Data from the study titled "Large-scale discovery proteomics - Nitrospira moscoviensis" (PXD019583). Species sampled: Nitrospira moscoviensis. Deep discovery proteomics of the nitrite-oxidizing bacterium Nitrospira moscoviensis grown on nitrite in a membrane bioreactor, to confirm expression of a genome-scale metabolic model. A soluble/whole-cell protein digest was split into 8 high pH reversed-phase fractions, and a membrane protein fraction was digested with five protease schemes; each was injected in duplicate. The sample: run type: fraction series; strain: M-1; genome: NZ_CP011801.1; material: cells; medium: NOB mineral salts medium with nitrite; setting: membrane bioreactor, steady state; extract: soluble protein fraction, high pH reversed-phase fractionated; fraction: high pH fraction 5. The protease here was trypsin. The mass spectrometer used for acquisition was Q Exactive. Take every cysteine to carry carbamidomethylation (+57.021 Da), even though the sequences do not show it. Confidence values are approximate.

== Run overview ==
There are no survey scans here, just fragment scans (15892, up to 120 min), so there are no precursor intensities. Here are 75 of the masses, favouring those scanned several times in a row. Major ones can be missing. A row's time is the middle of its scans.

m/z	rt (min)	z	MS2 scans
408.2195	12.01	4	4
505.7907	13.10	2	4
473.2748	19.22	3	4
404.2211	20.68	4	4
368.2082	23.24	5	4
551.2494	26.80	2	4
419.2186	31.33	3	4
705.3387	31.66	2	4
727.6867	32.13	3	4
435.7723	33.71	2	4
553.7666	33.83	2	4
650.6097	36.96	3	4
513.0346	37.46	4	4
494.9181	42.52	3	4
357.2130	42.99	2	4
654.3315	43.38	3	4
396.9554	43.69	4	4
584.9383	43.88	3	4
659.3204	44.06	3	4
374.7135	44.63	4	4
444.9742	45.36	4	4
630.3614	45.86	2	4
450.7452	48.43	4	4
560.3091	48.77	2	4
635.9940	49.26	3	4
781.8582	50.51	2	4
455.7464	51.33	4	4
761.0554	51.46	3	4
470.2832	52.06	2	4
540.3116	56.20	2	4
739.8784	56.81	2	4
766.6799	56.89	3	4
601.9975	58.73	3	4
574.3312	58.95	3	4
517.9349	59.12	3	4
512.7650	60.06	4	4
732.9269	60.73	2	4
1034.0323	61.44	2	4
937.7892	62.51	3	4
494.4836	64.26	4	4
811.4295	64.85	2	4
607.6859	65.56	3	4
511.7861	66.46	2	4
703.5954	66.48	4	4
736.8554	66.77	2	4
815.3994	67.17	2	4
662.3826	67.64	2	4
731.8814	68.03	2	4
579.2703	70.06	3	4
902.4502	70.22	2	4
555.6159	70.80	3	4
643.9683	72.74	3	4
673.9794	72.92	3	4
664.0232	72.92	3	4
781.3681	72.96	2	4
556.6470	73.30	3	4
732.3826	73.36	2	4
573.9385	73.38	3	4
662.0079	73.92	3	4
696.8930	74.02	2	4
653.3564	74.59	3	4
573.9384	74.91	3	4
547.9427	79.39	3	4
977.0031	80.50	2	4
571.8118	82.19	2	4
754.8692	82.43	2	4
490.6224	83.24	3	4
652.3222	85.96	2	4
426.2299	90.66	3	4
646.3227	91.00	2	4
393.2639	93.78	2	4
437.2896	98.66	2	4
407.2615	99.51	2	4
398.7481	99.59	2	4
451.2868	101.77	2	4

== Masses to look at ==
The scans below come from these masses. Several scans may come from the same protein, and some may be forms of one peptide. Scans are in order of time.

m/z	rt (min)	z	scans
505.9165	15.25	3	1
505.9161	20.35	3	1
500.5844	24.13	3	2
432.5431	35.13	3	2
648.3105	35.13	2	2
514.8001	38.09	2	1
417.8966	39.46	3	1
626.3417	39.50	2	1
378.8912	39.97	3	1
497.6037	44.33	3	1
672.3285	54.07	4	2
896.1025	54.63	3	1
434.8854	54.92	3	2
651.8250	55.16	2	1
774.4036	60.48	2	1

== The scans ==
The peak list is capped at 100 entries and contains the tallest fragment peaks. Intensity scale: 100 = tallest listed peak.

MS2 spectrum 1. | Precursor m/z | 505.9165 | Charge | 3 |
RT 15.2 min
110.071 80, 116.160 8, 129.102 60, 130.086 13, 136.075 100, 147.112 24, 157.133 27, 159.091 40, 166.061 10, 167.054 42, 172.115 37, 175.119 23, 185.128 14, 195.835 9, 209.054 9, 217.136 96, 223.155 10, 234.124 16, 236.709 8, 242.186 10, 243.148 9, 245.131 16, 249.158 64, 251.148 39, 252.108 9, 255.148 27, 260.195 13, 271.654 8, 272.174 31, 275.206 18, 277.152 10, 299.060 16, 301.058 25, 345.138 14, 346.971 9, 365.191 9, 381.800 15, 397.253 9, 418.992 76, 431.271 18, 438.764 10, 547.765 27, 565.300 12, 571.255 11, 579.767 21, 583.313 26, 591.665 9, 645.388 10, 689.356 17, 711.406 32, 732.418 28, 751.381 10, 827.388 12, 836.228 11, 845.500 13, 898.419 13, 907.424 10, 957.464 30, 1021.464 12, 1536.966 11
Explained peaks:
- y(1) +R, 175.119
- y(3) +QK, 431.271
- y(5) +EE, 689.356
- y(7) +AM[Oxidation], 907.424
- y(8) +N, 1021.464
- y(9)^2 +H, 579.767
- b(2) +ML, 245.131
- b(7), 827.388
- y(4)-18^2, 271.654
- y(9)-64^2, 547.765
- y(9)-17^2, 571.255
- a(2), 217.136
- internal LHN, 365.191
- imm. H, 110.071
Best candidate: MLLHNAM[Oxidation]EEQKR
Match probability: 0.99
Could also be: none in contention

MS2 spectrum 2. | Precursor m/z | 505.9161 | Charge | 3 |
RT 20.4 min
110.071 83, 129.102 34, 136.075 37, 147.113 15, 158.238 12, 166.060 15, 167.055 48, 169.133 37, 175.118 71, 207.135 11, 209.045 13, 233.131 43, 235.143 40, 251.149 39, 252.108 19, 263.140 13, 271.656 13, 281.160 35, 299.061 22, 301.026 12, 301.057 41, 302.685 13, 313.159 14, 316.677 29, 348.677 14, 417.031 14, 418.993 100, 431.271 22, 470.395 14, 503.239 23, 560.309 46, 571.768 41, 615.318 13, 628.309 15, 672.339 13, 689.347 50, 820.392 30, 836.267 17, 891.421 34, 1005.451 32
Same precursor as scan 1, but 5 min later. A modification may sit on another residue here, which would move the fragments between the two sites. Recurring here: scan 1's y(1), y(3) and y(5).
Explained peaks:
- y(1) +R, 175.118
- y(3) +QK, 431.271
- y(4) +E, 560.309
- y(5) +E, 689.347
- y(6) +M, 820.392
- y(7) +A, 891.421
- y(8)^2 +N, 503.239
- y(9)^2 +H, 571.768
- y(10)^2 +L, 628.309
- b(5)^2, 313.159
- b(6)^2 +A, 348.677
- y(4)-18^2, 271.656
- a(2), 233.131
- internal LH, 251.149
- internal HN, 252.108
- imm. H, 110.071
Best candidate: M[Oxidation]LLHNAMEEQKR
Match probability: 0.99
Could also be: none in contention

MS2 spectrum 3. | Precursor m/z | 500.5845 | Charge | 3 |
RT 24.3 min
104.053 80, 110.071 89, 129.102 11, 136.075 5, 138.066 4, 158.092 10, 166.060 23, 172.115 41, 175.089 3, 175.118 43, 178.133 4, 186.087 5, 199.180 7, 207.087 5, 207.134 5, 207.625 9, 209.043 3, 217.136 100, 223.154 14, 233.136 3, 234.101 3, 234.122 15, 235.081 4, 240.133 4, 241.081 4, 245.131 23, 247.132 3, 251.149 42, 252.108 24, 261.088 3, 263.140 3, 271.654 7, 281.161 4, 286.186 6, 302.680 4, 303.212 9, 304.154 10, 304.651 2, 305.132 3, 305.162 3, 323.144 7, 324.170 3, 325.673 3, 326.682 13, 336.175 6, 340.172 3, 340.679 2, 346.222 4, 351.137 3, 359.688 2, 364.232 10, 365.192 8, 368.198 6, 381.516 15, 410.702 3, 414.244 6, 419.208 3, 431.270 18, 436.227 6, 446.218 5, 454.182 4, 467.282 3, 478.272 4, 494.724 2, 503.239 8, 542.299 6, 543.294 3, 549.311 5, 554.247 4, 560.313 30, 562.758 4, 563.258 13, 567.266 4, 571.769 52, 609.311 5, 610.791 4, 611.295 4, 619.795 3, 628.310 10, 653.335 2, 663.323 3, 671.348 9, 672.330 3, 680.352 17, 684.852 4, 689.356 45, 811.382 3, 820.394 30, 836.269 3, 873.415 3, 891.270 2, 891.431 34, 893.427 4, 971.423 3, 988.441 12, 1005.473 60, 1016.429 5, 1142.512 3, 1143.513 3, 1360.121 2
Against scan 2, this peptide measures about 15.99 Da lighter. Shared peaks include that scan's y(3), y(4), y(5), y(6), y(7), y(8)^2, y(9)^2 and y(10)^2. Shifted by that mass, divided by the ion's charge: scan 2's b(5)^2 to 305.162, b(6)^2 to 340.679.
Explained peaks:
- y(1) +R, 175.118
- y(2) +K, 303.212
- y(3) +Q, 431.270
- y(4) +E, 560.313
- y(5) +E, 689.356
- y(6) +M, 820.394
- y(6)^2, 410.702
- y(7) +A, 891.431
- y(7)^2, 446.218
- y(8) +N, 1005.473
- y(8)^2, 503.239
- y(9)^2 +H, 571.769
- y(9)^3, 381.516
- y(10)^2 +L, 628.310
- y(10)^3, 419.208
- y(11)^2 +L, 684.852
- b(2) +ML, 245.131
- b(5) +LHN, 609.311
- b(5)^2, 305.162
- b(6) +A, 680.352
- b(6)^2, 340.679
- b(11)^2, 663.323
- y(1)-17, 158.092
- y(2)-17, 286.186
- y(3)-17, 414.244
- y(3)-17^2, 207.625
- y(4)-18, 542.299
- y(4)-18^2, 271.654
- y(5)-18, 671.348
- y(5)-17, 672.330
- y(5)-18^2, 336.175
- y(7)-18, 873.415
- y(8)-17, 988.441
- y(8)-17^2, 494.724
- y(9)-18^2, 562.758
- y(9)-17^2, 563.258
- y(10)-17^2, 619.795
- a(2), 217.136
- internal NA, 186.087
- internal LH-28, 223.154
- internal LH, 251.149
- internal HN, 252.108
- internal ME, 261.088
- internal HNA, 323.144
- internal LLH, 364.232
- internal LHN, 365.192
- internal LHNA, 436.227
- internal HNAM, 454.182
- internal LLHN, 478.272
- imm. M, 104.053
- imm. H, 110.071
Best candidate: MLLHNAMEEQKR
Match probability: 0.99
Could also be: none in contention

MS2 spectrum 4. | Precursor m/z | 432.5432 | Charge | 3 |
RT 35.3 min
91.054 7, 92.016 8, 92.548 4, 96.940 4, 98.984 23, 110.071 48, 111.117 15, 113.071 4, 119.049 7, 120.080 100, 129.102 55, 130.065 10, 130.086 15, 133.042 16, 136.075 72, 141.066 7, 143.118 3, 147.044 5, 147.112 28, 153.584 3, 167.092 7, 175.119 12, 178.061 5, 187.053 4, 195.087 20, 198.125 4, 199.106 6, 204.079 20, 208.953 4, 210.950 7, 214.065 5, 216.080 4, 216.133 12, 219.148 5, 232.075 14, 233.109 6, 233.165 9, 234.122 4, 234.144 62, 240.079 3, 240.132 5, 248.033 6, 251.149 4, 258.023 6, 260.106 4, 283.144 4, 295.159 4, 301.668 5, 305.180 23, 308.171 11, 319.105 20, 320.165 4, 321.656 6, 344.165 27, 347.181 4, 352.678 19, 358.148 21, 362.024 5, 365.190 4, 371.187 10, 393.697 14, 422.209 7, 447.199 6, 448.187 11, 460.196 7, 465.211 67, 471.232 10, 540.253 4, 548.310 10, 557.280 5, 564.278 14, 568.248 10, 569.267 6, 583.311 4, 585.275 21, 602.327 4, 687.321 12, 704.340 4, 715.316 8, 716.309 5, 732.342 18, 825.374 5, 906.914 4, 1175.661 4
Explained peaks:
- y(1) +K, 147.112
- y(2) +S, 234.144
- y(3) +A, 305.180
- y(4) +C, 465.211
- y(4)^2, 233.109
- y(5) +V, 564.278
- b(3) +YGH, 358.148
- b(4) +L, 471.232
- b(5) +N, 585.275
- b(6) +F, 732.342
- y(1)-18, 129.102
- y(1)-17, 130.086
- y(2)-18, 216.133
- y(4)-18, 447.199
- y(4)-17, 448.187
- b(5)-17, 568.248
- b(6)-17, 715.316
- a(5), 557.280
- internal GH-28, 167.092
- internal GH, 195.087
- internal CA-28, 204.079
- internal CA, 232.075
- internal HL, 251.149
- internal VC, 260.106
- internal GHL, 308.171
- internal CAS, 319.105
- internal HLN, 365.190
- internal GHLN, 422.209
- imm. H, 110.071
- imm. F, 120.080
- imm. C(cam), 133.042
- imm. Y, 136.075
Best candidate: YGHLNFVCASK
Match probability: 0.99
Could also be: none in contention

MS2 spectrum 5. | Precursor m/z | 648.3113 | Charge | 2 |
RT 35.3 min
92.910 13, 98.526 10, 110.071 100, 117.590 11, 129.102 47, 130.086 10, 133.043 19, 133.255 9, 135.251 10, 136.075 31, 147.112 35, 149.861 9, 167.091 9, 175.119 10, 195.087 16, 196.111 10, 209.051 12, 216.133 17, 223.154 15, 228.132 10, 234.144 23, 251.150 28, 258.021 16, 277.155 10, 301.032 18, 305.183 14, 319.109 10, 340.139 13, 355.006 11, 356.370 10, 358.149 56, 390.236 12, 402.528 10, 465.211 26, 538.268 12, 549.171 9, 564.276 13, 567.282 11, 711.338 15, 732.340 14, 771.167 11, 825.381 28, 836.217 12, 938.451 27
Same neutral mass as scan 4, at another charge and at about the same time. Shared peaks include scan 4's b(3), b(6), y(1), y(2), y(3), y(4) and y(5).
Explained peaks:
- y(1) +K, 147.112
- y(2) +S, 234.144
- y(3) +A, 305.183
- y(4) +C, 465.211
- y(5) +V, 564.276
- y(6) +F, 711.338
- y(7) +N, 825.381
- y(9)^2 +HL, 538.268
- b(3) +YGH, 358.149
- b(6) +LNF, 732.340
- y(1)-18, 129.102
- y(1)-17, 130.086
- y(2)-18, 216.133
- b(3)-18, 340.139
- internal GH-28, 167.091
- internal GH, 195.087
- internal HL-28, 223.154
- internal LN, 228.132
- internal HL, 251.150
- imm. H, 110.071
- imm. C(cam), 133.043
- imm. Y, 136.075
Best candidate: YGHLNFVCASK
Match probability: 0.99
Could also be: none in contention

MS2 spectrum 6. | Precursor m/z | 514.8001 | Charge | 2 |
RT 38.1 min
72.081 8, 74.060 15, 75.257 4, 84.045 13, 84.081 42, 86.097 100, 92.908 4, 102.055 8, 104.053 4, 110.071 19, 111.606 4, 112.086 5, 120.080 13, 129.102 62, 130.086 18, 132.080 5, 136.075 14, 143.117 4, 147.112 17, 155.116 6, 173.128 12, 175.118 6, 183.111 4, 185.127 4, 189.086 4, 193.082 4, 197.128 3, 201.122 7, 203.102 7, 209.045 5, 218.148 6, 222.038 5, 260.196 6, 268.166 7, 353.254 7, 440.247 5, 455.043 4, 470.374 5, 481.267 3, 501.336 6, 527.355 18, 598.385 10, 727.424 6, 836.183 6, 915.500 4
Explained peaks:
- y(1) +K, 147.112
- y(2) +I, 260.196
- y(5) +PGL, 527.355
- y(6) +A, 598.385
- y(7) +E, 727.424
- y(9) +ST, 915.500
- b(2) +LS, 201.122
- y(1)-18, 129.102
- y(1)-17, 130.086
- b(2)-18, 183.111
- a(2), 173.128
- internal PGL, 268.166
- imm. T, 74.060
- imm. E-18, 84.045
- imm. K-17, 84.081
- imm. L/I, 86.097
- imm. E, 102.055
Best candidate: LSTEAPGLIK
Match probability: 0.99
Could also be: none in contention

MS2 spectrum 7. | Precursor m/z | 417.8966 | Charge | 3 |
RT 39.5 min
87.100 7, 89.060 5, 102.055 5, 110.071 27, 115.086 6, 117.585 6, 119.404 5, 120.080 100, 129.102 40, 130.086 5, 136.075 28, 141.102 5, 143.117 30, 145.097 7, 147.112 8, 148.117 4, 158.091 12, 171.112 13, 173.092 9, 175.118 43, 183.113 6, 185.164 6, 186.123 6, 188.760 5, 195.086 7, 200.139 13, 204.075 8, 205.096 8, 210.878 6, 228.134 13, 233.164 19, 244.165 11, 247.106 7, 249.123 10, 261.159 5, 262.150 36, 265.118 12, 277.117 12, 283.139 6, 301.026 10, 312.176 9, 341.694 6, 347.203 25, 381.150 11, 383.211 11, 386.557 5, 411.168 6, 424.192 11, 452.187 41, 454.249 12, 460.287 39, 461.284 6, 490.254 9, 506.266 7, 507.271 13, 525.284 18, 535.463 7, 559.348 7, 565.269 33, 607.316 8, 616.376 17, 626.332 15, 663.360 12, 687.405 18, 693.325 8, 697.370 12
Explained peaks:
- y(1) +R, 175.118
- y(3) +TA, 347.203
- y(4) +I, 460.287
- y(5) +V, 559.348
- y(6) +G, 616.376
- y(7) +A, 687.405
- b(2) +HG, 195.086
- b(4) +AD, 381.150
- b(5) +A, 452.187
- b(6) +I, 565.269
- b(6)^2, 283.139
- b(8) +AG, 693.325
- y(1)-17, 158.091
- a(5), 424.192
- internal AGV, 228.134
- imm. H, 110.071
Best candidate: HGADAIAGVITAR
Match probability: 0.99
Could also be: none in contention
Likely co-fragmented peptide: LFEYATAAAHR, 3+, precursor 417.21. Ions: b(2) 261.159, y(2) 312.176, y(3) 383.211, y(4) 454.249, y(5) 525.284, y(6) 626.332, y(7) 697.370

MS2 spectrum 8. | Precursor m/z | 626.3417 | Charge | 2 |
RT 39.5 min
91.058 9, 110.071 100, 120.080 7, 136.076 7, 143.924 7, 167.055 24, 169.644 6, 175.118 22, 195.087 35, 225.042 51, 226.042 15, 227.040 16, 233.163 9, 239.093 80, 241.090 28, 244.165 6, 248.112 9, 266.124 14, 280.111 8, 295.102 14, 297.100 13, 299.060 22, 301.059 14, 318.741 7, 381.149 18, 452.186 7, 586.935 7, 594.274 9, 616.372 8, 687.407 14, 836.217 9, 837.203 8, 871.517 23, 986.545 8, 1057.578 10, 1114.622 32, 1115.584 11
Same neutral mass as scan 7, at another charge and at about the same time. Shared peaks include scan 7's b(2), b(4), b(5), y(1), y(6) and y(7).
Explained peaks:
- y(1) +R, 175.118
- y(6), 616.372
- y(7) +A, 687.407
- y(9) +AI, 871.517
- y(10) +D, 986.545
- y(11) +A, 1057.578
- y(12) +G, 1114.622
- b(2) +HG, 195.087
- b(3) +A, 266.124
- b(4) +D, 381.149
- b(5) +A, 452.186
- b(3)-18, 248.112
- imm. H, 110.071
Best candidate: HGADAIAGVITAR
Match probability: 0.99
Could also be: none in contention

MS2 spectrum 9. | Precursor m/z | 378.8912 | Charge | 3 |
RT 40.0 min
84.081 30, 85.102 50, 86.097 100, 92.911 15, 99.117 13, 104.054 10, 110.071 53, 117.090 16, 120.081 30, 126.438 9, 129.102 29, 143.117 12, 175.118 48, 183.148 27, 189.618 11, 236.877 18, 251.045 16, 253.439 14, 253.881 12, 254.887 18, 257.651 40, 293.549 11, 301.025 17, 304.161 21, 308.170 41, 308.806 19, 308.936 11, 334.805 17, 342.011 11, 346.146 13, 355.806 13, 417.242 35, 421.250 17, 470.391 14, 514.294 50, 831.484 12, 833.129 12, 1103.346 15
Explained peaks:
- y(1) +R, 175.118
- y(2) +E, 304.161
- y(3) +I, 417.242
- y(4) +P, 514.294
- y(4)^2, 257.651
- b(3) +GLH, 308.170
- b(4) +L, 421.250
- a(2), 143.117
- imm. L/I, 86.097
- imm. H, 110.071
Best candidate: GLHLVTPIER
Match probability: 0.99
Could also be: none in contention

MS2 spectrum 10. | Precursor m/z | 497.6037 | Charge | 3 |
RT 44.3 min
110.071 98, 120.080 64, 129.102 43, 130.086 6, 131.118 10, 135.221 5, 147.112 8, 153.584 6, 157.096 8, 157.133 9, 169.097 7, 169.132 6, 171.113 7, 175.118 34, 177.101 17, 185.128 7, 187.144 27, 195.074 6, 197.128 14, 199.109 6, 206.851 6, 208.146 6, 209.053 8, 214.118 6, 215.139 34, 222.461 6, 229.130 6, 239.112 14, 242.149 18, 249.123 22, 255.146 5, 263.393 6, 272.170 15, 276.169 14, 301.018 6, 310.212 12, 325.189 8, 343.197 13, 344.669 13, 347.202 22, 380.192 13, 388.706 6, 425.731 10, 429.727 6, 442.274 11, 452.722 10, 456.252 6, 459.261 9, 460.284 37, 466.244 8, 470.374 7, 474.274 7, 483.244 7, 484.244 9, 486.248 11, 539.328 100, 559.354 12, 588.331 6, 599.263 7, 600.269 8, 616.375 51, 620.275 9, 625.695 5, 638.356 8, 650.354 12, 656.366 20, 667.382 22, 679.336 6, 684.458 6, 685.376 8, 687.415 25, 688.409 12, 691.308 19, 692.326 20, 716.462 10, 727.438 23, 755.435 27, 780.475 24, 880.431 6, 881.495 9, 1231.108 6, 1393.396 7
Relative to scan 8, this peptide measures about 239.12 Da heavier. The peaks in common include that scan's y(1), y(6) and y(7). Moved by the same mass: that scan's b(4) to 620.275 (b(6) here), b(5) to 691.308 (b(7) here).
Explained peaks:
- y(1) +R, 175.118
- y(3) +TA, 347.202
- y(4) +I, 460.284
- y(5) +V, 559.354
- y(6) +G, 616.375
- y(7) +A, 687.415
- b(6), 620.275
- b(7) +A, 691.308
- y(2)-17, 229.130
- y(4)-18, 442.274
- internal IAG, 242.149
- imm. H, 110.071
Best candidate: [Gln->pyro-Glu]-QKHGADAIAGVITAR
Match probability: 0.99
Could also be: none in contention

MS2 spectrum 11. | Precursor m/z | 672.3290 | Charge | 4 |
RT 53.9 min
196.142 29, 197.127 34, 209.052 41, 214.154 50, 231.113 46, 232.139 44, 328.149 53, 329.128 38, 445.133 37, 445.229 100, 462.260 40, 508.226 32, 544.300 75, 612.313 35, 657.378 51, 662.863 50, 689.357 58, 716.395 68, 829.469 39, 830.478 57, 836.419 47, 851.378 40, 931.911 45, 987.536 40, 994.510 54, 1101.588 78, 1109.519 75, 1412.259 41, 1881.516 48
Explained peaks:
- y(2) +GR, 232.139
- y(6), 689.357
- y(7) +F, 836.419
- y(9) +GT, 994.510
- y(10) +D, 1109.519
- b(4), 445.229
- b(5) +V, 544.300
- b(6) +L, 657.378
- b(3)-18, 328.149
- internal PAC, 329.128
Best candidate: HAHVVLPACTYAEKDGTFTNLEGR
Match probability: 0.90
Could also be: none in contention

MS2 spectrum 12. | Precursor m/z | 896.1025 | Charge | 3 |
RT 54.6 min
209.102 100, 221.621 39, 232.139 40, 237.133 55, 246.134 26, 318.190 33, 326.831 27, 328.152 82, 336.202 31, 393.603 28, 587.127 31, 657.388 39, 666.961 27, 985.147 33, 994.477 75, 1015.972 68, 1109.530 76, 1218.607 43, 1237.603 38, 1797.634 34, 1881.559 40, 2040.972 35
Same neutral mass as scan 11, at another charge. Recurring here: scan 11's b(6), y(2) and y(10).
Explained peaks:
- y(2) +GR, 232.139
- y(9), 994.477
- y(10) +D, 1109.530
- y(11) +K, 1237.603
- b(2) +HA, 209.102
- b(6), 657.388
- b(3)-18, 328.152
- internal HV, 237.133
- internal HVV, 336.202
Best candidate: HAHVVLPACTYAEKDGTFTNLEGR
Match probability: 0.90
Could also be: none in contention

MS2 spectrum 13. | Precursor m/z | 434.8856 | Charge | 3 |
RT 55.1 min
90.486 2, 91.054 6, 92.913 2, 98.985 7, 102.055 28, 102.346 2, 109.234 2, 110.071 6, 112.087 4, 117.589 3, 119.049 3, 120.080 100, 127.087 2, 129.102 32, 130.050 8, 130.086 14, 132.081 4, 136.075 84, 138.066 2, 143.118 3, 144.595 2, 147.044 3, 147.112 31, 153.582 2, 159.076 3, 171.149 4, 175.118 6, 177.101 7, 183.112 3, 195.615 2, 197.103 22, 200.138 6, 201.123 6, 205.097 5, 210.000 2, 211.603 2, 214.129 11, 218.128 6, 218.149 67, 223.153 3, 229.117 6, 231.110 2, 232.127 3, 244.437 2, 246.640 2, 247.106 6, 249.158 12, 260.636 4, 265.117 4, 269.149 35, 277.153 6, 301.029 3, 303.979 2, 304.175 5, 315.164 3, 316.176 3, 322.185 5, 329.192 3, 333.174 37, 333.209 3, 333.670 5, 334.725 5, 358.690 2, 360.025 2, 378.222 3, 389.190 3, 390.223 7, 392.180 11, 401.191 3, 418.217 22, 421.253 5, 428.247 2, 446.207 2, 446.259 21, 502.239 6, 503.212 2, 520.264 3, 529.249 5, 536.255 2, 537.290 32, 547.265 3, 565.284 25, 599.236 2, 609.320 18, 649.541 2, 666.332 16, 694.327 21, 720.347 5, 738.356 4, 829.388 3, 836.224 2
Explained peaks:
- y(1) +K, 147.112
- y(2) +A, 218.149
- y(3) +D, 333.174
- y(4) +L, 446.259
- y(5) +Y, 609.320
- y(6) +E, 738.356
- b(2) +GR, 214.129
- b(4) +FG, 418.217
- b(5) +F, 565.284
- b(6) +E, 694.327
- y(1)-18, 129.102
- y(1)-17, 130.086
- y(2)-18, 200.138
- y(2)-17, 201.123
- y(3)-18, 315.164
- y(4)-18, 428.247
- y(6)-18, 720.347
- y(9)-18^2, 536.255
- b(2)-17, 197.103
- b(4)-17, 401.191
- a(4), 390.223
- a(5), 537.290
- a(6), 666.332
- internal FG-28, 177.101
- internal FG, 205.097
- internal LD, 229.117
- internal YL-28, 249.158
- internal YL, 277.153
- internal RF, 304.175
- internal YLD, 392.180
- imm. E, 102.055
- imm. R-17, 112.087
- imm. F, 120.080
- imm. Y, 136.075
Best candidate: GRFGFEYLDAK
Match probability: 0.99
Could also be: none in contention

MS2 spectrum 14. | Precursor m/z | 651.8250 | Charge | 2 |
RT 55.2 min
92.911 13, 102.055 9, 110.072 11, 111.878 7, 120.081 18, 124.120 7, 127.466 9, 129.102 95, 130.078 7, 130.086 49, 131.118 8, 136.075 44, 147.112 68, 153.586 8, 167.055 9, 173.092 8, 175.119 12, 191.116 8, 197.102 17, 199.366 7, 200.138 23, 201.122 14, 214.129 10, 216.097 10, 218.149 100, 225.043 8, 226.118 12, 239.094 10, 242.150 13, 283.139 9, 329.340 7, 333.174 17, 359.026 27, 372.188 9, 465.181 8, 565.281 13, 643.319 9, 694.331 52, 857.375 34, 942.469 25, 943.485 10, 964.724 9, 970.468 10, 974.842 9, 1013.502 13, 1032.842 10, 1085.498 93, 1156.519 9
The same neutral mass as scan 13, at another charge and at about the same time. The peaks in common include scan 13's b(2), b(5), b(6), y(1), y(2) and y(3).
Explained peaks:
- y(1) +K, 147.112
- y(2) +A, 218.149
- y(3) +D, 333.174
- y(8), 942.469
- b(2) +GR, 214.129
- b(5) +FGF, 565.281
- b(6) +E, 694.331
- b(7) +Y, 857.375
- b(8) +L, 970.468
- b(9) +D, 1085.498
- b(10) +A, 1156.519
- y(1)-18, 129.102
- y(1)-17, 130.086
- y(2)-18, 200.138
- y(2)-17, 201.122
- b(2)-17, 197.102
- parent-17^2, 643.319
- imm. E, 102.055
- imm. F, 120.081
- imm. Y, 136.075
Best candidate: GRFGFEYLDAK
Match probability: 0.99
Could also be: none in contention

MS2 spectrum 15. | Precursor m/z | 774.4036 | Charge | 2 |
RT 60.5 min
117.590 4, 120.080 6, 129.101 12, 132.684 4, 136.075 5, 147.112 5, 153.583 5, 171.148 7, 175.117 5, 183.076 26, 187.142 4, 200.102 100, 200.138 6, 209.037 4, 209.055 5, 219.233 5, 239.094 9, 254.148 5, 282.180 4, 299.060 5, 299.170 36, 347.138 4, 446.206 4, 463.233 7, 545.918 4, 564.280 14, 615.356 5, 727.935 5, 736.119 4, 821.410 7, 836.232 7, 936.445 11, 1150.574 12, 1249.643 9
Explained peaks:
- y(1) +K, 147.112
- y(4) +NMA, 463.233
- y(5) +T, 564.280
- y(8) +SAV, 821.410
- y(9) +D, 936.445
- y(11) +TL, 1150.574
- y(12) +V, 1249.643
- b(2) +AQ, 200.102
- b(3) +V, 299.170
- y(1)-18, 129.101
- y(2)-18, 200.138
- y(4)-17, 446.206
- b(2)-17, 183.076
- internal TNM, 347.138
Best candidate: AQVVTLDSAVTNMAK
Match probability: 0.99
Could also be: none in contention

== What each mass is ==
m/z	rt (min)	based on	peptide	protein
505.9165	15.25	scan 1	MLLHNAM[Oxidation]EEQKR	Uncharacterized protein (A0A0K2GJ68)
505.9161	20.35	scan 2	M[Oxidation]LLHNAMEEQKR	Uncharacterized protein (A0A0K2GJ68)
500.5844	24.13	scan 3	MLLHNAMEEQKR	Uncharacterized protein (A0A0K2GJ68)
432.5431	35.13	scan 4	YGHLNFVCASK	Putative NADH-quinone oxidoreductase, subunit G (A0A0K2G6N0)
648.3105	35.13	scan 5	YGHLNFVCASK	Putative NADH-quinone oxidoreductase, subunit G (A0A0K2G6N0)
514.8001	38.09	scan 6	LSTEAPGLIK	Putative NADH-quinone oxidoreductase, subunit G (A0A0K2G6N0)
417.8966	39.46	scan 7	HGADAIAGVITAR	Putative NADH-quinone oxidoreductase, subunit G (A0A0K2G6N0)
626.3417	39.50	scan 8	HGADAIAGVITAR	Putative NADH-quinone oxidoreductase, subunit G (A0A0K2G6N0)
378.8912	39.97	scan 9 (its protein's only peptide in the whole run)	GLHLVTPIER	ykoU (rests on one peptide)
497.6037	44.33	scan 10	[Gln->pyro-Glu]-QKHGADAIAGVITAR	Putative NADH-quinone oxidoreductase, subunit G (A0A0K2G6N0)
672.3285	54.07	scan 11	HAHVVLPACTYAEKDGTFTNLEGR	Putative NADH-quinone oxidoreductase, subunit G (A0A0K2G6N0)
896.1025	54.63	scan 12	HAHVVLPACTYAEKDGTFTNLEGR	Putative NADH-quinone oxidoreductase, subunit G (A0A0K2G6N0)
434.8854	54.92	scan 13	GRFGFEYLDAK	Putative NADH-quinone oxidoreductase, subunit G (A0A0K2G6N0)
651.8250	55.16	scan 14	GRFGFEYLDAK	Putative NADH-quinone oxidoreductase, subunit G (A0A0K2G6N0)
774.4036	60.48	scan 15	AQVVTLDSAVTNMAK	Putative NADH-quinone oxidoreductase, subunit G (A0A0K2G6N0)

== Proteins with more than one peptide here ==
- Scans 4, 5, 6, 7, 8, 10, 11, 12, 13, 14 and 15: 7 peptides of Putative NADH-quinone oxidoreductase, subunit G (NITMOv2_0163, A0A0K2G6N0). These scans cover residues 283-293, 328-342, 370-380, 428-442, 670-693 and 800-809 of its 901 residues.